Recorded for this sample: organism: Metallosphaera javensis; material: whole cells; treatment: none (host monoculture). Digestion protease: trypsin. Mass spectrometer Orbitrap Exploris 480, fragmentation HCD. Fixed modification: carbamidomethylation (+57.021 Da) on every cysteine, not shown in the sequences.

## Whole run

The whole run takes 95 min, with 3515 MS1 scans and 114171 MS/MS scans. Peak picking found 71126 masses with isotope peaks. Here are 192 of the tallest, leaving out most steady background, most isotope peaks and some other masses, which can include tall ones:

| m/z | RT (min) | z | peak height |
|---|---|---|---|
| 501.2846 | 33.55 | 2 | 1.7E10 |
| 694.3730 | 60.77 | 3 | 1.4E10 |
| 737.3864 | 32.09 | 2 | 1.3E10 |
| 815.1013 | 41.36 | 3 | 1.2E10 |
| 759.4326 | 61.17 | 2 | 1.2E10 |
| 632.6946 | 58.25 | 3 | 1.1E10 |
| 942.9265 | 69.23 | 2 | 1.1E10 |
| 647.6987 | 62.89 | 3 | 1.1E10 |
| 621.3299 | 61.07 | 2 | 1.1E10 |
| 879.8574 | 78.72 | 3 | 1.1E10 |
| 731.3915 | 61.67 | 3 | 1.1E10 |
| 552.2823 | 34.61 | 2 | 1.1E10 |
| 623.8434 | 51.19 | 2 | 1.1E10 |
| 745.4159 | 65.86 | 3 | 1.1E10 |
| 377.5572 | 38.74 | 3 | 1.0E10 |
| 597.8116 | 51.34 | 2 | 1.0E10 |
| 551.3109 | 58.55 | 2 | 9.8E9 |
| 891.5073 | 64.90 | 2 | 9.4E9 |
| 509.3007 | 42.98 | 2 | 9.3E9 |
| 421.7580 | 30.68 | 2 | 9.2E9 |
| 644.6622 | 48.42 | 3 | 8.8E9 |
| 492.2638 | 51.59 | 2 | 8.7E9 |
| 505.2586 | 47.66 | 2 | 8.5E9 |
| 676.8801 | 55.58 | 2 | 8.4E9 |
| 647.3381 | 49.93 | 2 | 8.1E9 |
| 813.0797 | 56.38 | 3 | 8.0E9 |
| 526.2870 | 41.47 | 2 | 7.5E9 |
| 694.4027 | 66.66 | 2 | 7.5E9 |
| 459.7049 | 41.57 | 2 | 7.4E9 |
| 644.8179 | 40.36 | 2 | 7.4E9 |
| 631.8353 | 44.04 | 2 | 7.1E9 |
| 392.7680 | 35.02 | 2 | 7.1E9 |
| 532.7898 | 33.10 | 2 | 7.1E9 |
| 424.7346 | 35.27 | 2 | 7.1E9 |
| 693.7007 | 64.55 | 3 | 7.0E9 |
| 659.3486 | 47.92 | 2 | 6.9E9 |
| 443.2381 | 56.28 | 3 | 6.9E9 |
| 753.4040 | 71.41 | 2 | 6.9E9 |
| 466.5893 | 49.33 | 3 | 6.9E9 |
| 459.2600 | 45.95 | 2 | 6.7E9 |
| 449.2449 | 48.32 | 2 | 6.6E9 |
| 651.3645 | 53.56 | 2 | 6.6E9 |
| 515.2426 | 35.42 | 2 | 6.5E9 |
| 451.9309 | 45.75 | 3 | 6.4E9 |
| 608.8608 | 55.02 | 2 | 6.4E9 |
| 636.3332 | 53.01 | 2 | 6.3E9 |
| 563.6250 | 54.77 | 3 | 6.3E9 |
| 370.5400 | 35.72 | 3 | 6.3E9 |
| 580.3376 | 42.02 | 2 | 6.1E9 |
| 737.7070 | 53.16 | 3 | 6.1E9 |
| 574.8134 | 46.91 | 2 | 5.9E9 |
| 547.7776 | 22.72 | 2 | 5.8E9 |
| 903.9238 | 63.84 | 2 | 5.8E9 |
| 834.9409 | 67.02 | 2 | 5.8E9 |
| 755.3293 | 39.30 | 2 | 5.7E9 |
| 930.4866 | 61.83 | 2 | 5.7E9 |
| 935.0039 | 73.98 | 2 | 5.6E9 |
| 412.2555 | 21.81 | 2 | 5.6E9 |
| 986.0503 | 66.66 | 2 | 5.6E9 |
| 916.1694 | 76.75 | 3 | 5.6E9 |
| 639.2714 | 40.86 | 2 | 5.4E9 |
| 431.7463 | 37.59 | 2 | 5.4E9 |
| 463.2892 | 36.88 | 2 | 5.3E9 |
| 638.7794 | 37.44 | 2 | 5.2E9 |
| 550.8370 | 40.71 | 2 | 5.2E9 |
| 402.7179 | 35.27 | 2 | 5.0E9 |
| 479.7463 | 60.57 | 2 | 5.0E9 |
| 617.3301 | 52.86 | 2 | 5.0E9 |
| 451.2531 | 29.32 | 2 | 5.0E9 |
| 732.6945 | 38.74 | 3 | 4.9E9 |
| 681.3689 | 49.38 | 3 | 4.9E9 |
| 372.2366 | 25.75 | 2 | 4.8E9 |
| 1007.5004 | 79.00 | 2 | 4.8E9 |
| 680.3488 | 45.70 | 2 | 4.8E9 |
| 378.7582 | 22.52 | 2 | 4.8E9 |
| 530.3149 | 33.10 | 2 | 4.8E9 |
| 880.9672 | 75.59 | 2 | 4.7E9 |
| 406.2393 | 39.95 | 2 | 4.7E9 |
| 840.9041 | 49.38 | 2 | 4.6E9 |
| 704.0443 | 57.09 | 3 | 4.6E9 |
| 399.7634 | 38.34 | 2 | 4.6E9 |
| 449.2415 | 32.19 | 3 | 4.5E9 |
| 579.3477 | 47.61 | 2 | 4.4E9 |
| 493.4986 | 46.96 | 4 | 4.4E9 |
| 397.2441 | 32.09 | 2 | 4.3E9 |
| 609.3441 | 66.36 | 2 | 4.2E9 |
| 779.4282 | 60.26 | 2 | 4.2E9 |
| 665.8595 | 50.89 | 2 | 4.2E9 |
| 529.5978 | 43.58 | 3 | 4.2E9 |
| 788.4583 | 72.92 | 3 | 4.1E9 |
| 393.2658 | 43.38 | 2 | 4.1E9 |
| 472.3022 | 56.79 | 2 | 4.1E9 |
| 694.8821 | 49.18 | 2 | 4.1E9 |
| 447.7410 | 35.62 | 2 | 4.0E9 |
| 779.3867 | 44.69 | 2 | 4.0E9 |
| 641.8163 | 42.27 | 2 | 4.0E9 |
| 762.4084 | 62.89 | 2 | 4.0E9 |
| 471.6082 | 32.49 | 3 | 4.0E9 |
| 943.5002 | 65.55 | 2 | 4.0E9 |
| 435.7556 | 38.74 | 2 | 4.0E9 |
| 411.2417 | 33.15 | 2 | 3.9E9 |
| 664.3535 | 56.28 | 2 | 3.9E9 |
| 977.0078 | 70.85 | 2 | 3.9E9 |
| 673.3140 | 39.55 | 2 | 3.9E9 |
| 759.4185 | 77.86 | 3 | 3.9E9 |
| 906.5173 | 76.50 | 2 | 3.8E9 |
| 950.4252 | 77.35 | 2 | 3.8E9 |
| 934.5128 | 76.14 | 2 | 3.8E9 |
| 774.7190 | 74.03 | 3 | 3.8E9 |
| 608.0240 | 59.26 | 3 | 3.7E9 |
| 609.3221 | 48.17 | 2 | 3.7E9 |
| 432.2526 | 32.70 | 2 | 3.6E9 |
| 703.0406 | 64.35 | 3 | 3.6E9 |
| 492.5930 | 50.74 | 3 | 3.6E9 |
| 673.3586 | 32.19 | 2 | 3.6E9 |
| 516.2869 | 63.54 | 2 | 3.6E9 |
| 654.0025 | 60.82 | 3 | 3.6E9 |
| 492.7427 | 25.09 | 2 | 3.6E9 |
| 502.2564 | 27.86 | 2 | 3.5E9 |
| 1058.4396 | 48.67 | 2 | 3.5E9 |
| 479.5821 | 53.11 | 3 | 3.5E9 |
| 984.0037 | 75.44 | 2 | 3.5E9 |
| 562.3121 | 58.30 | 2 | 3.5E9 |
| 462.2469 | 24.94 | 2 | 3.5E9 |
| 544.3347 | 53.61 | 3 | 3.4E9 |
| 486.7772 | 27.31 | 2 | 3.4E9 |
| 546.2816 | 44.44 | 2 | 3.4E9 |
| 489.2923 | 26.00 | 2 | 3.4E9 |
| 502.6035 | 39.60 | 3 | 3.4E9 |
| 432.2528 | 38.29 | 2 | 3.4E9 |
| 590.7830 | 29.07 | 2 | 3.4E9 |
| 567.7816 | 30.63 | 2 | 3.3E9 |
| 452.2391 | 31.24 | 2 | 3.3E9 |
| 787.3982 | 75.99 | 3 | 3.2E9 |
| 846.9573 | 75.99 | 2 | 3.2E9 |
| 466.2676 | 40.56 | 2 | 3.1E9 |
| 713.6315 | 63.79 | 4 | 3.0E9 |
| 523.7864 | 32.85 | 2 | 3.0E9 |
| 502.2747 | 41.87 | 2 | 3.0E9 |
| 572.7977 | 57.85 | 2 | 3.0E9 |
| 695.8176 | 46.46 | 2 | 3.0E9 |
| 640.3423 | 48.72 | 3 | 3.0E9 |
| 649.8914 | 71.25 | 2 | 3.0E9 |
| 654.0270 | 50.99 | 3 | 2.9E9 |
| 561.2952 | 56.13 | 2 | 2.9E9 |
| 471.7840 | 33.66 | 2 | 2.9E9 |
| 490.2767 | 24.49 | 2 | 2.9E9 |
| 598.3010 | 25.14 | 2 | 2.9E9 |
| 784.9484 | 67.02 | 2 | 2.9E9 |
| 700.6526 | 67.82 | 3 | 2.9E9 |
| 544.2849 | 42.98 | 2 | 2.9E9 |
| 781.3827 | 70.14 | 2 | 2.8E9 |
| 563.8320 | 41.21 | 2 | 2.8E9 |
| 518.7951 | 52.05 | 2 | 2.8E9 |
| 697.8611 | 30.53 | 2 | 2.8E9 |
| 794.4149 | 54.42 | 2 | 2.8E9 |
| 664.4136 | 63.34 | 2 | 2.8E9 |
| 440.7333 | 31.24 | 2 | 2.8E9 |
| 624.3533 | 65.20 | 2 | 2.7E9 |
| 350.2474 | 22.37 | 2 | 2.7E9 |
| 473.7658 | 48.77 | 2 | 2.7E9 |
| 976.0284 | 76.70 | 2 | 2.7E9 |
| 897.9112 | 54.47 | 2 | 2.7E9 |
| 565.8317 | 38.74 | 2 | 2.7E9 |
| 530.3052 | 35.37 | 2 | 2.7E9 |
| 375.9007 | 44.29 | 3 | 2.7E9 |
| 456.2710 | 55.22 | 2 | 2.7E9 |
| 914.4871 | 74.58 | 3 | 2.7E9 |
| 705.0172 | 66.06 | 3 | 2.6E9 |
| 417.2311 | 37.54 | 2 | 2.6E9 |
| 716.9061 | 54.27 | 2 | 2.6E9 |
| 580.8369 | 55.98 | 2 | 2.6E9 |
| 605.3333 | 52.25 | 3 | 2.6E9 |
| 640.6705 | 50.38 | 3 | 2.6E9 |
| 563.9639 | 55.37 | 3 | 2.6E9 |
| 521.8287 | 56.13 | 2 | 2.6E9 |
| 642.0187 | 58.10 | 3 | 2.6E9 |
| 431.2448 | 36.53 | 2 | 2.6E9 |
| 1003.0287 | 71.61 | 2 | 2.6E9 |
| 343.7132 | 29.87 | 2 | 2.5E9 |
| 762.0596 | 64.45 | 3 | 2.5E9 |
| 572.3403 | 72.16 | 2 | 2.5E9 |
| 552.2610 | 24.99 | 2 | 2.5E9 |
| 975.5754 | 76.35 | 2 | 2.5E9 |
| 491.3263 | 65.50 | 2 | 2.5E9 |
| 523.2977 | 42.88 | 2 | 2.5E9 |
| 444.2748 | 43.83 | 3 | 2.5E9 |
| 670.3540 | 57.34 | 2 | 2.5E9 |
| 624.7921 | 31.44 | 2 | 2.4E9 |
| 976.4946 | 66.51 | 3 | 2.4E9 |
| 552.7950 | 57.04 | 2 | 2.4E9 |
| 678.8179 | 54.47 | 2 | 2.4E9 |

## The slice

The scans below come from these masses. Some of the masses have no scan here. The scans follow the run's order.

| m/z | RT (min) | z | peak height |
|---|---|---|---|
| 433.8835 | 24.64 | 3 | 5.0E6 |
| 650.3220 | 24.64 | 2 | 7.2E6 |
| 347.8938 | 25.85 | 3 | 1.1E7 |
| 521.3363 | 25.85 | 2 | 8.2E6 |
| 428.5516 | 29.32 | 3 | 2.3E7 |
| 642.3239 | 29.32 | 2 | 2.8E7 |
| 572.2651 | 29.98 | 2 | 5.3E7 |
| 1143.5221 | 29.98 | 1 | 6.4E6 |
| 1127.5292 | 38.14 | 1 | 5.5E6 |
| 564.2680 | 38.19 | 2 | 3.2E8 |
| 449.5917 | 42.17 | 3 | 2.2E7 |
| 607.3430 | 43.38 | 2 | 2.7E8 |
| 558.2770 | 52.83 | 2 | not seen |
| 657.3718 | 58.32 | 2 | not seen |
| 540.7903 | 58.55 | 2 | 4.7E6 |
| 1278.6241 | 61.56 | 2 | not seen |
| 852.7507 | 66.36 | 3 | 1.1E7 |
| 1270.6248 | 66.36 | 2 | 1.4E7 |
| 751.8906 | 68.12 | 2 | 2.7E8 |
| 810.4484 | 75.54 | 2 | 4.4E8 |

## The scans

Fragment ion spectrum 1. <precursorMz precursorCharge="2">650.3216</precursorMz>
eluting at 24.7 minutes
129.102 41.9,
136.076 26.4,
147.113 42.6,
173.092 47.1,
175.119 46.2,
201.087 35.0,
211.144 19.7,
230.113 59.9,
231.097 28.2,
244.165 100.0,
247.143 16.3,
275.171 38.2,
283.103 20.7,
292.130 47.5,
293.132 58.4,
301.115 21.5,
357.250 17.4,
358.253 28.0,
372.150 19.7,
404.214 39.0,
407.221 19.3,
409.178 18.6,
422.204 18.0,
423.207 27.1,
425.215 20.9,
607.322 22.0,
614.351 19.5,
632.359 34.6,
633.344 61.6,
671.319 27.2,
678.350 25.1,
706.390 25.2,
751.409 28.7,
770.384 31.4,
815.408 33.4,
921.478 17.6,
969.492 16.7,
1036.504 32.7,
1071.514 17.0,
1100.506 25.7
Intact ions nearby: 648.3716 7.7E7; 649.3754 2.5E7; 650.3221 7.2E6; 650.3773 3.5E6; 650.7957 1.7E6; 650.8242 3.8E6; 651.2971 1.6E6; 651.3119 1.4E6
Fragment assignments:
- 147.113: y1
- 409.178: y3
- 678.350: y6
- 815.408: y7
- 301.115: b3
- 372.150: b4
- 129.102: y1-H2O
- 614.351: y6-CH4SO
- 751.409: y7-CH4SO
- 283.103: b3-H2O
Plausible peptides: {"EGNAIHGLVM(ox)DK": 0.90}
Likely co-fragmented peptide: AEDSQVM(ox)VYSR, charge 2, m/z 650.80; its peaks: y1 175.119, b2 201.087, y3 425.215, y5 671.319, y6 770.384, y9 1100.506

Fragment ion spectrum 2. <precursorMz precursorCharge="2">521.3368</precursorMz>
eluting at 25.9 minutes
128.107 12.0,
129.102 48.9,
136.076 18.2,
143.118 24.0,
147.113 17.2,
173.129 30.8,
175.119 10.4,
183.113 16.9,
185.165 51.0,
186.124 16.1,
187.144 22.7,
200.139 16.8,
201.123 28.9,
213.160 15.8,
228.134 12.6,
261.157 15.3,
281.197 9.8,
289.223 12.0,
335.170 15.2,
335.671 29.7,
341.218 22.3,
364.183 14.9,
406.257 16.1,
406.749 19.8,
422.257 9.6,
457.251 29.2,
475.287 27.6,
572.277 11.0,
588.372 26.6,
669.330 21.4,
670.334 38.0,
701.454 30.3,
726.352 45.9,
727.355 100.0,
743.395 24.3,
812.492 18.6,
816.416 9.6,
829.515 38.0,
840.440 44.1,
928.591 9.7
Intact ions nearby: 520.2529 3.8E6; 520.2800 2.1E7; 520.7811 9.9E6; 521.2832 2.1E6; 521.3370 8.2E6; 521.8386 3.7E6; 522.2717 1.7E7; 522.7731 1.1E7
Fragment assignments:
- 147.113: y1
- 289.223: y2
- 475.287: y4
- 588.372: y5
- 701.454: y6
- 829.515: y7
- 928.591: y8
- 213.160: b2
- 341.218: b3
- 129.102: y1-H2O
- 812.492: y7-NH3
- 406.257: y7-H2O 2+
- 406.749: y7-NH3 2+
- 185.165: a2
Plausible peptides: {"IVQLIGEK(me)K": 0.90}

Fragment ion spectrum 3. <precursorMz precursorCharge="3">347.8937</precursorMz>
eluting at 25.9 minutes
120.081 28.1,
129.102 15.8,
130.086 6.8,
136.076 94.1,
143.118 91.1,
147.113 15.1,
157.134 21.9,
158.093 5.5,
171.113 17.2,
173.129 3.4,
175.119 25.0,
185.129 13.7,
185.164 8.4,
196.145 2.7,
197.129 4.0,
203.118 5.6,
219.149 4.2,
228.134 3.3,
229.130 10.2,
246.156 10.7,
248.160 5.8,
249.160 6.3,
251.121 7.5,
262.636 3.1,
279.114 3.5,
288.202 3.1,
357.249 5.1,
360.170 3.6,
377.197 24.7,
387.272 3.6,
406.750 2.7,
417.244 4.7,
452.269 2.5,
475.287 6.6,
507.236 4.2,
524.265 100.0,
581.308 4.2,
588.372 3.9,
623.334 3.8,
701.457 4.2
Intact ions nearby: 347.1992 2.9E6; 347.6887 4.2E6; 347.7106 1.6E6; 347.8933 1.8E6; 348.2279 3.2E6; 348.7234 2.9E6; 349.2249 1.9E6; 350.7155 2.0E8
Fragment assignments:
- 147.113: y1
- 475.287: y4
- 588.372: y5
- 701.457: y6
- 129.102: y1-H2O
- 130.086: y1-NH3
- 406.750: y7-NH3 2+
- 185.164: a2
Plausible peptides: {"IVQLIGEK(me)K": 0.30, "IVQLIGE(me)KK": 0.10}
Localization is not certain.

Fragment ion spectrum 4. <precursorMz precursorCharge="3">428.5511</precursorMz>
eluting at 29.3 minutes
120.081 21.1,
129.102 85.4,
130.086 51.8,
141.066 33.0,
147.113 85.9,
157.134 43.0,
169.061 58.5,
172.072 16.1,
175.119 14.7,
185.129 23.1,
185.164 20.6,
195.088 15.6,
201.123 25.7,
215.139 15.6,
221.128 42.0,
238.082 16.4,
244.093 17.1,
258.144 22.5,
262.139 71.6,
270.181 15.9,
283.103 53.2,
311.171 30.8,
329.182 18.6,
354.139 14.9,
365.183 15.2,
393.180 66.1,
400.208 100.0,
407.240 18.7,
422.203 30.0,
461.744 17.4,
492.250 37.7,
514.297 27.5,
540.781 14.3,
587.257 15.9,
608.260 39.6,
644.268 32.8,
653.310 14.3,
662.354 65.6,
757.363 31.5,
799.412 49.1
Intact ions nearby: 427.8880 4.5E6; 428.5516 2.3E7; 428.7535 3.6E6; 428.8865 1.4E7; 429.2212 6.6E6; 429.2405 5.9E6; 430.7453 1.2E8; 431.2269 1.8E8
Compared with scan 1, this peptide measures about 16.00 Da lighter. Recurring here: that scan's y1. Moved by the same mass: that scan's y3 to 393.180, y6 to 662.354, y7 to 799.412.
Fragment assignments:
- 147.113: y1
- 262.139: y2
- 393.180: y3
- 492.250: y4
- 662.354: y6
- 799.412: y7
- 400.208: y7 2+
- 129.102: y1-H2O
- 130.086: y1-NH3
- 540.781: y10-NH3 2+
- 169.061: b2-H2O
- 283.103: b3-H2O
- 354.139: b4-H2O
- 157.134: internal AI-CO
- 172.072: internal GN
- 185.129: internal AI
- 195.088: internal HG
- 270.181: internal GLV
- 407.240: internal HGLV
Plausible peptides: {"EGNAIHGLVMDK": 0.99}

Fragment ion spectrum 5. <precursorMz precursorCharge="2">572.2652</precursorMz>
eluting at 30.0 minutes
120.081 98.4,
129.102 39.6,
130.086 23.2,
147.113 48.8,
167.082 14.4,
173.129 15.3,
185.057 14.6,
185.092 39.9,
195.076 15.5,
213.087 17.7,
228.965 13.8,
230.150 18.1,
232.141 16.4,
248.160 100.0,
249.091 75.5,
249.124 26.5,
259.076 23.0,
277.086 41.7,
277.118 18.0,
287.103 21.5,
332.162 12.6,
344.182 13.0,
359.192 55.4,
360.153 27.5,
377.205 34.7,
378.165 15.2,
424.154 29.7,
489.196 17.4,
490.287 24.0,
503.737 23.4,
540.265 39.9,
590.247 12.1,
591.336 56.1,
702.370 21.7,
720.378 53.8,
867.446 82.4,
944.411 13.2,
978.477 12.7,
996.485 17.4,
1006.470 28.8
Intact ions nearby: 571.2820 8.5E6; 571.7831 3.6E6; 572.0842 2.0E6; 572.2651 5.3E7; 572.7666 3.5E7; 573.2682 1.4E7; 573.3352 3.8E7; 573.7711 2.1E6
Fragment assignments:
- 147.113: y1
- 248.160: y2
- 377.205: y3
- 490.287: y4
- 591.336: y5
- 720.378: y6
- 867.446: y7
- 996.485: y8
- 277.086: b2
- 424.154: b3
- 129.102: y1-H2O
- 130.086: y1-NH3
- 230.150: y2-H2O
- 359.192: y3-H2O
- 702.370: y6-H2O
- 978.477: y8-H2O
- 213.087: b2-CH4SO
- 259.076: b2-H2O
- 360.153: b3-CH4SO
- 489.196: b4-CH4SO
- 590.247: b5-CH4SO
- 249.091: a2
- 540.265: precursor-CH4SO 2+
- 249.124: internal EF-CO
- 277.118: internal EF
- 344.182: internal ETI
- 378.165: internal FET
- 120.081: immonium F
Plausible peptides: {"M(ox)EFETIETK": 0.99}

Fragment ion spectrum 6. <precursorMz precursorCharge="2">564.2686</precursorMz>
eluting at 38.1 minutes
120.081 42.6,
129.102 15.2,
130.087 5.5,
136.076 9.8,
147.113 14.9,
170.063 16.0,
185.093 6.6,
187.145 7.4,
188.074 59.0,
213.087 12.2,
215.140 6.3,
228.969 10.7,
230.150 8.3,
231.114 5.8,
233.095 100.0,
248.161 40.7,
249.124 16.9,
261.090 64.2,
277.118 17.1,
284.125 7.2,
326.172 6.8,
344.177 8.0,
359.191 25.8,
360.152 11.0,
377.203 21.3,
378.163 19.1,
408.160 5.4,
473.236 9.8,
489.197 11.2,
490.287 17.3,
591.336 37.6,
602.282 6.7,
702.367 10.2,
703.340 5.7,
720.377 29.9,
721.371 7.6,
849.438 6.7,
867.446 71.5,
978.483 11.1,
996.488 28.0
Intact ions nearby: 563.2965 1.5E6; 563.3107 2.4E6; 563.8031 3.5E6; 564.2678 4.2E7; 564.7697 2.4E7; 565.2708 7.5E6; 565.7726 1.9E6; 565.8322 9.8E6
Against scan 5, this peptide measures about 15.99 Da lighter. Recurring here: that scan's y1, y2, y3, y4, y5, y6, y7 and y8. Moved by the same mass: scan 5's b2 to 261.090, b3 to 408.160.
Fragment assignments:
- 147.113: y1
- 248.161: y2
- 377.203: y3
- 490.287: y4
- 591.336: y5
- 720.377: y6
- 867.446: y7
- 996.488: y8
- 261.090: b2
- 408.160: b3
- 129.102: y1-H2O
- 130.087: y1-NH3
- 230.150: y2-H2O
- 359.191: y3-H2O
- 702.367: y6-H2O
- 849.438: y7-H2O
- 978.483: y8-H2O
- 233.095: a2
- 187.145: internal TI-CO
- 215.140: internal TI
- 249.124: internal EF-CO
- 277.118: internal EF
- 120.081: immonium F
Plausible peptides: {"MEFETIETK": 0.99}

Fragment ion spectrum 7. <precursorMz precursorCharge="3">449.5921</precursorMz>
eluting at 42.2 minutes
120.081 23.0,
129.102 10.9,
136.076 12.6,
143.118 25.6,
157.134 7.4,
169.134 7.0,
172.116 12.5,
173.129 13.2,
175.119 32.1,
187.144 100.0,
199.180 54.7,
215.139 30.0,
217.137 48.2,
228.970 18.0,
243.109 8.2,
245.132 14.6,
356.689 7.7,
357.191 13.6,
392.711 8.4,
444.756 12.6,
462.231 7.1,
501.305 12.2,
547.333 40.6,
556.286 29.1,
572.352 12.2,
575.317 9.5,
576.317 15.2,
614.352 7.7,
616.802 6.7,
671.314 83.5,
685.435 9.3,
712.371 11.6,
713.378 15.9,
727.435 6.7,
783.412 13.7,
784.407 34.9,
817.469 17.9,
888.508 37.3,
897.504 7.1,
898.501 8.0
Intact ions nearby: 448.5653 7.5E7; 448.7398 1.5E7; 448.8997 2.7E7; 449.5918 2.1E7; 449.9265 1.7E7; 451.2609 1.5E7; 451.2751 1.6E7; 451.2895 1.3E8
Fragment assignments:
- 175.119: y1
- 547.333: y4
- 817.469: y7
- 888.508: y8
- 444.756: y8 2+
- 501.305: y9 2+
- 215.139: b2
- 783.412: b8-NH3
- 187.144: a2
- 243.109: internal AGN
- 120.081: immonium F
Plausible peptides: {"TLMLAGNVPFKR": 0.99}

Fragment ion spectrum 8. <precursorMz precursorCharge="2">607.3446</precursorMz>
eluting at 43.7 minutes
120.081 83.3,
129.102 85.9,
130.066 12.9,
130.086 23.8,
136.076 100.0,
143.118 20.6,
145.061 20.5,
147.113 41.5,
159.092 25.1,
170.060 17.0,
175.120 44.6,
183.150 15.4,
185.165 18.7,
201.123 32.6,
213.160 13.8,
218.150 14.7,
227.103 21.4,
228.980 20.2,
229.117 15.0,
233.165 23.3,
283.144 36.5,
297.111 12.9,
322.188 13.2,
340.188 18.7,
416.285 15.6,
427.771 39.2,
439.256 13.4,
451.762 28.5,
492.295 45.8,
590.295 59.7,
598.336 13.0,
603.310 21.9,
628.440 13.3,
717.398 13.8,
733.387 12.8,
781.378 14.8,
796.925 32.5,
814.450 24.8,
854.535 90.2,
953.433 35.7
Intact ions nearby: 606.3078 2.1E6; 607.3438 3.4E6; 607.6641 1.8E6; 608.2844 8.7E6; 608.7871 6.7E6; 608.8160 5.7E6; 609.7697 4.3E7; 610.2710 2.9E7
Fragment assignments:
- 147.113: y1
- 416.285: y4
- 628.440: y6
- 854.535: y8
- 427.771: y8 2+
- 145.061: b2
- 129.102: y1-H2O
- 130.086: y1-NH3
- 598.336: precursor-H2O 2+
- 340.188: internal PT(fo)I
- 439.256: internal PT(fo)IV
Plausible peptides: {"GSSGAPT(fo)IVLGVK": 0.40}

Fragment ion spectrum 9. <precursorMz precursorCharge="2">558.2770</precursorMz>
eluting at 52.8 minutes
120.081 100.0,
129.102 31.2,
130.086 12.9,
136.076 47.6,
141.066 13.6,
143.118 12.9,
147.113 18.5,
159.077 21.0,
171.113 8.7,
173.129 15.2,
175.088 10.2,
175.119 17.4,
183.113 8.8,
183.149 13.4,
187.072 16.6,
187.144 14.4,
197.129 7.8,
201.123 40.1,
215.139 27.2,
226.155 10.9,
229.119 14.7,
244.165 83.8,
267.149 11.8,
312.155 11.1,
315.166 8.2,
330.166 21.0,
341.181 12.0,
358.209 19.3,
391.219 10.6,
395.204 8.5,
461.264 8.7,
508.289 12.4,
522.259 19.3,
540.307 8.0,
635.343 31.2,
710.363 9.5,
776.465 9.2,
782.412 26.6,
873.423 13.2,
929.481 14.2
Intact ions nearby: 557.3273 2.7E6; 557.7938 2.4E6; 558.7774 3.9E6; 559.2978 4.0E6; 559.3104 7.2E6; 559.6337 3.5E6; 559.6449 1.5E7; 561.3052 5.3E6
Fragment assignments:
- 147.113: y1
- 391.219: y3
- 522.259: y4
- 635.343: y5
- 782.412: y6
- 929.481: y7
- 187.072: b2
- 129.102: y1-H2O
- 130.086: y1-NH3
- 159.077: a2
- 120.081: immonium F
Plausible peptides: {"GEFFLMTE(me)K": 0.90}

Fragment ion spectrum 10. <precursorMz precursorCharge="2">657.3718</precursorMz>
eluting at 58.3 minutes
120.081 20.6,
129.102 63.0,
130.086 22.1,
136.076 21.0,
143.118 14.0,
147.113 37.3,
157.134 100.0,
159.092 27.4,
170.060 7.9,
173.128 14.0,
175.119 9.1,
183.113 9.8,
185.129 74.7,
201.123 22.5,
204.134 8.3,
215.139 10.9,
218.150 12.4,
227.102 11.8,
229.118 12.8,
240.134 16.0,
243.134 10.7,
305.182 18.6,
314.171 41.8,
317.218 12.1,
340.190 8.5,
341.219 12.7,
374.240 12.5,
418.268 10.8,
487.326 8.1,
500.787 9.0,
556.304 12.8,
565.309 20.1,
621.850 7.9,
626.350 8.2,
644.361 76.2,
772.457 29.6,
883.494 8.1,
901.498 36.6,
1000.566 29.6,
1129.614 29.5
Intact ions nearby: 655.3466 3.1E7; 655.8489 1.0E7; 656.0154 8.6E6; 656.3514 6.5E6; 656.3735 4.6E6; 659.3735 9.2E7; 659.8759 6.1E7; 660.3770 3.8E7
Fragment assignments:
- 147.113: y1
- 218.150: y2
- 305.182: y3
- 418.268: y4
- 644.361: y6
- 772.457: y7
- 901.498: y8
- 1000.566: y9
- 500.787: y9 2+
- 1129.614: y10
- 565.309: y10 2+
- 621.850: y11 2+
- 185.129: b2
- 314.171: b3
- 129.102: y1-H2O
- 130.086: y1-NH3
- 201.123: y2-NH3
- 626.350: y6-H2O
- 883.494: y8-H2O
- 556.304: y10-H2O 2+
- 157.134: a2
- 215.139: internal LE-CO
- 227.102: internal PE
- 229.118: internal EV
- 243.134: internal LE
Plausible peptides: {"ALEVEKPEISAK": 0.99}

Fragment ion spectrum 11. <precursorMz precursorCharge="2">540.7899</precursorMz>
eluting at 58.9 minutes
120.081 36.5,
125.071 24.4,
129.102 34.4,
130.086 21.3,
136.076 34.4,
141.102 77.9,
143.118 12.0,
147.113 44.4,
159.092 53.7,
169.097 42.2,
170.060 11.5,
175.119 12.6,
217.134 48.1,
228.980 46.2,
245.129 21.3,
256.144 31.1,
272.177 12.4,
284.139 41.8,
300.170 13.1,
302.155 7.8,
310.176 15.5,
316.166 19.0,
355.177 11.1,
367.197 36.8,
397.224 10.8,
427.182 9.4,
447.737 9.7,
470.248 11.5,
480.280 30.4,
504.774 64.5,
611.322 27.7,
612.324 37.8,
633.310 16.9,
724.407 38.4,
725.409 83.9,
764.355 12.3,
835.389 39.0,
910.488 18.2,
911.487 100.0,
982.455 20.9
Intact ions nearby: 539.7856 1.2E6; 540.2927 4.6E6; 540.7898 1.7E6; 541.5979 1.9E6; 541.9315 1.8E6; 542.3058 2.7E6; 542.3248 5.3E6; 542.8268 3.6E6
Fragment assignments:
- 147.113: y1
- 310.176: y2
- 367.197: y3
- 480.280: y4
- 611.322: y5
- 724.407: y6
- 910.488: y7
- 169.097: b2
- 355.177: b3
- 129.102: y1-H2O
- 130.086: y1-NH3
- 141.102: a2
- 302.155: internal MLG
- 397.224: internal PWL
- 136.076: immonium Y
- 159.092: immonium W
- 612.324: y5 isotope
- 725.409: y6 isotope
- 911.487: y7 isotope
Plausible peptides: {"APWLMLGYK picked at isotope +2": 0.90}

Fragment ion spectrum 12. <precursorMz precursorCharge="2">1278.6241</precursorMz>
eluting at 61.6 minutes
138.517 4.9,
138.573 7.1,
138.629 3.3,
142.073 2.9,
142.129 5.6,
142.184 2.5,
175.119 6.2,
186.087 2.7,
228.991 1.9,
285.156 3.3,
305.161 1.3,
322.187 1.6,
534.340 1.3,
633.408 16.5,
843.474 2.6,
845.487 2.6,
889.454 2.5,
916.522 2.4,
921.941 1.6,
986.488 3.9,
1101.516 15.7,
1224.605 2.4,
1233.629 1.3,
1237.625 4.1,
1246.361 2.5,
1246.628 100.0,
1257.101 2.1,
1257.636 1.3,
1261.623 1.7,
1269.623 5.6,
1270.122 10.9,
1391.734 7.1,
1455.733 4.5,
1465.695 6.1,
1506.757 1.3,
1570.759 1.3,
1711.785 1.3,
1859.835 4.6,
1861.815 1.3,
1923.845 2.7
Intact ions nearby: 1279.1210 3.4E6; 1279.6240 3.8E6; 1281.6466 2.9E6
Fragment assignments:
- 175.119: y1
- 322.187: y2
- 534.340: y4
- 633.408: y5
- 845.487: y7
- 916.522: y8
- 186.087: b2
- 285.156: b3
- 1923.845: b18
- 305.161: y2-NH3
- 1859.835: b18-CH4SO
- 1246.628: precursor-CH4SO 2+
- 1269.623: precursor-H2O 2+
- 1270.122: precursor-H2O 2+ isotope
Plausible peptides: {"GQVISTEREDGSSFM(ox)APDVLVFR": 0.80, "GQVISTERDEGSSFM(ox)APDVLVFR": 0.05}
The order of two neighbouring residues is in doubt.

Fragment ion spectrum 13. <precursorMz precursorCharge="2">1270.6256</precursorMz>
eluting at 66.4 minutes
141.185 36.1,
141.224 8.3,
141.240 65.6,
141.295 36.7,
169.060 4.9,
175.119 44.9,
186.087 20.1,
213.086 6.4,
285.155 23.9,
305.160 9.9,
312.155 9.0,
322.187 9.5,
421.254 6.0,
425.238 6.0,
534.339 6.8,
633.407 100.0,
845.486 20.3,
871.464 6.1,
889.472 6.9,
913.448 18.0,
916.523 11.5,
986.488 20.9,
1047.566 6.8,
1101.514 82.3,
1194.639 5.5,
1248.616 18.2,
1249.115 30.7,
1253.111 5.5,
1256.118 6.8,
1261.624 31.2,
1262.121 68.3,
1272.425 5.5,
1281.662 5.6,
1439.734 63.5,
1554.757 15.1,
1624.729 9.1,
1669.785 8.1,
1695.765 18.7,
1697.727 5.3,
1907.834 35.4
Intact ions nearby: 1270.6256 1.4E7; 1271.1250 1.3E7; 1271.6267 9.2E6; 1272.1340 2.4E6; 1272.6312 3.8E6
Fragment assignments:
- 175.119: y1
- 322.187: y2
- 421.254: y3
- 534.339: y4
- 633.407: y5
- 845.486: y7
- 916.523: y8
- 1047.566: y9
- 1194.639: y10
- 1281.662: y11
- 1554.757: y14
- 1669.785: y15
- 913.448: y16 2+
- 186.087: b2
- 285.155: b3
- 871.464: b8
- 986.488: b9
- 1624.729: b15
- 1695.765: b16
- 1907.834: b18
- 305.160: y2-NH3
- 169.060: b2-NH3
- 1101.514: b21-NH3 2+
- 1261.624: precursor-H2O 2+
- 1262.121: precursor-NH3 2+
- 213.086: internal PD
- 312.155: internal PDV
- 425.238: internal PDVL
Plausible peptides: {"GQVISTERDEGSSFMAPDVLVFR": 0.40, "GQVISTEREDGSSFMAPDVLVFR": 0.35}
The order of two neighbouring residues is in doubt.

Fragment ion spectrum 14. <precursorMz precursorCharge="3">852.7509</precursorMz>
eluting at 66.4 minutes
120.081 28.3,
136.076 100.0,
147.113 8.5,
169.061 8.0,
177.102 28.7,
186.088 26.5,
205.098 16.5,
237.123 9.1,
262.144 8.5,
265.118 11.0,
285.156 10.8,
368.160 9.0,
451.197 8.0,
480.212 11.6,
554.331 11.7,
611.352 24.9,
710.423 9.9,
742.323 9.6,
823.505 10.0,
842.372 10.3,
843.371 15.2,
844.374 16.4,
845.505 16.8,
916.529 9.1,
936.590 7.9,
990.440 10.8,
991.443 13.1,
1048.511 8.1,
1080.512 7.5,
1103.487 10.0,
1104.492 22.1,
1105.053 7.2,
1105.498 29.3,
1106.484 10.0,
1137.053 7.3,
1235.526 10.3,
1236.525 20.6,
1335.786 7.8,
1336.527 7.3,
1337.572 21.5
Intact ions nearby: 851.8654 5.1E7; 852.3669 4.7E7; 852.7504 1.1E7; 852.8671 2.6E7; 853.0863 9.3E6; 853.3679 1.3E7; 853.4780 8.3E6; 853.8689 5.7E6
Fragment assignments:
- 845.505: y7
- 916.529: y8
- 186.088: b2
- 285.156: b3
- 169.061: b2-NH3
- 120.081: immonium F
Plausible peptides: {"GQVISTEREDGSSFM(ox)APDVLVFR": 0.60}

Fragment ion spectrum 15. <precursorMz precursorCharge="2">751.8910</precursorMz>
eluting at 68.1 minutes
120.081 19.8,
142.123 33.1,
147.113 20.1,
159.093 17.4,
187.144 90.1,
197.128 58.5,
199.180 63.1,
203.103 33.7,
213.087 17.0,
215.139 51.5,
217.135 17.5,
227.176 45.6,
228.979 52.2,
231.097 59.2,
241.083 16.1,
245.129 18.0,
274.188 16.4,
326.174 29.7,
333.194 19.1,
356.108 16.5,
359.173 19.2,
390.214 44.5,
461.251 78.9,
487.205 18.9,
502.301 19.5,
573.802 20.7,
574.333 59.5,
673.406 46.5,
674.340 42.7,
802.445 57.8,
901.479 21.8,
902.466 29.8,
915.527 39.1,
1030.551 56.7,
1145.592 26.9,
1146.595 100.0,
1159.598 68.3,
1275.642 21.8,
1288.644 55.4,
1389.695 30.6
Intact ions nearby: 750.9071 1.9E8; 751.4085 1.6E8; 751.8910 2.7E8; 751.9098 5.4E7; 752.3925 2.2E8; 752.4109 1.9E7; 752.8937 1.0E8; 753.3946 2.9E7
Fragment assignments:
- 147.113: y1
- 333.194: y2
- 390.214: y3
- 461.251: y4
- 574.333: y5
- 673.406: y6
- 802.445: y7
- 915.527: y8
- 1030.551: y9
- 1159.598: y10
- 1288.644: y11
- 1389.695: y12
- 215.139: b2
- 197.128: b2-H2O
- 326.174: b3-H2O
- 187.144: a2
- 203.103: internal TE-CO
- 213.087: internal TE-H2O
- 231.097: internal TE
- 487.205: internal EEDL
- 159.093: immonium W
Plausible peptides: {"ITEEDLEVIAGWK": 0.99}

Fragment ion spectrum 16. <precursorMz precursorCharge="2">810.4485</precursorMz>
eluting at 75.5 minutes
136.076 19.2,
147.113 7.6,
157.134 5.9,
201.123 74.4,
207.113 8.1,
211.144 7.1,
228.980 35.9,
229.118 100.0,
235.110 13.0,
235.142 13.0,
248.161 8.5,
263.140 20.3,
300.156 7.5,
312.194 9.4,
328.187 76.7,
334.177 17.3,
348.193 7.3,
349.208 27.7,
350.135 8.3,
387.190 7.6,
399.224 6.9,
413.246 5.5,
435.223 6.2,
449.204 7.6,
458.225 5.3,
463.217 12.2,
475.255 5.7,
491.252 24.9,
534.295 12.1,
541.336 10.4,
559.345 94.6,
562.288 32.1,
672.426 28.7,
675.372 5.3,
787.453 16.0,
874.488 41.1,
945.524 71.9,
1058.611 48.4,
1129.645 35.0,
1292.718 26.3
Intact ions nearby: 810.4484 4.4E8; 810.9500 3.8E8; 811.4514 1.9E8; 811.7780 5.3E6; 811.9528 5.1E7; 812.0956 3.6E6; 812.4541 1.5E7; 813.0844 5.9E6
Fragment assignments:
- 147.113: y1
- 248.161: y2
- 349.208: y3
- 559.345: y5
- 672.426: y6
- 787.453: y7
- 874.488: y8
- 945.524: y9
- 1058.611: y10
- 1129.645: y11
- 1292.718: y12
- 229.118: b2
- 328.187: b3
- 491.252: b4
- 562.288: b5
- 675.372: b6
- 541.336: y5-H2O
- 201.123: a2
- 534.295: a5
- 207.113: internal YA-CO
- 211.144: internal LP
- 235.110: internal YA
- 263.140: internal VY
- 312.194: internal PLT
- 334.177: internal VYA
- 348.193: internal YAI
- 387.190: internal IASD
- 136.076: immonium Y
Plausible peptides: {"DIVYAIASDLPLTTK": 0.99}

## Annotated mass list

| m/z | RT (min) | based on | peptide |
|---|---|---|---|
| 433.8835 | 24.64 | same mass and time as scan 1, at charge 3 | EGNAIHGLVM(ox)DK |
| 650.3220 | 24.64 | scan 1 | EGNAIHGLVM(ox)DK |
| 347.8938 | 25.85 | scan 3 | IVQLIGEK(me)K (only a guess) |
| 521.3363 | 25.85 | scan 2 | IVQLIGEK(me)K |
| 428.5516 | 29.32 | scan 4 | EGNAIHGLVMDK |
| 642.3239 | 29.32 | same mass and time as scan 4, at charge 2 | EGNAIHGLVMDK |
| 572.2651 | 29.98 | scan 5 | M(ox)EFETIETK |
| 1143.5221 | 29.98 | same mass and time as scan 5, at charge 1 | M(ox)EFETIETK |
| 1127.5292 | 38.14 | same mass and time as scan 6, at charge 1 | MEFETIETK |
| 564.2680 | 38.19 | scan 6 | MEFETIETK |
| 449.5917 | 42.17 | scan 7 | TLMLAGNVPFKR |
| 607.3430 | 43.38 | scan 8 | GSSGAPT(fo)IVLGVK (only a guess) |
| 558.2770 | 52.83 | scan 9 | GEFFLMTE(me)K |
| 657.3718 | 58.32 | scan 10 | ALEVEKPEISAK |
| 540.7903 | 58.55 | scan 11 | APWLMLGYK picked at isotope +2 |
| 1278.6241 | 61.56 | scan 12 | GQVISTEREDGSSFM(ox)APDVLVFR (uncertain) |
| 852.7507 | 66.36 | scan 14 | GQVISTEREDGSSFM(ox)APDVLVFR (uncertain) |
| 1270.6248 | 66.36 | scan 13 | GQVISTERDEGSSFMAPDVLVFR (only a guess) |
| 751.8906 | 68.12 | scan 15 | ITEEDLEVIAGWK |
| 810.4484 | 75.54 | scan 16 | DIVYAIASDLPLTTK |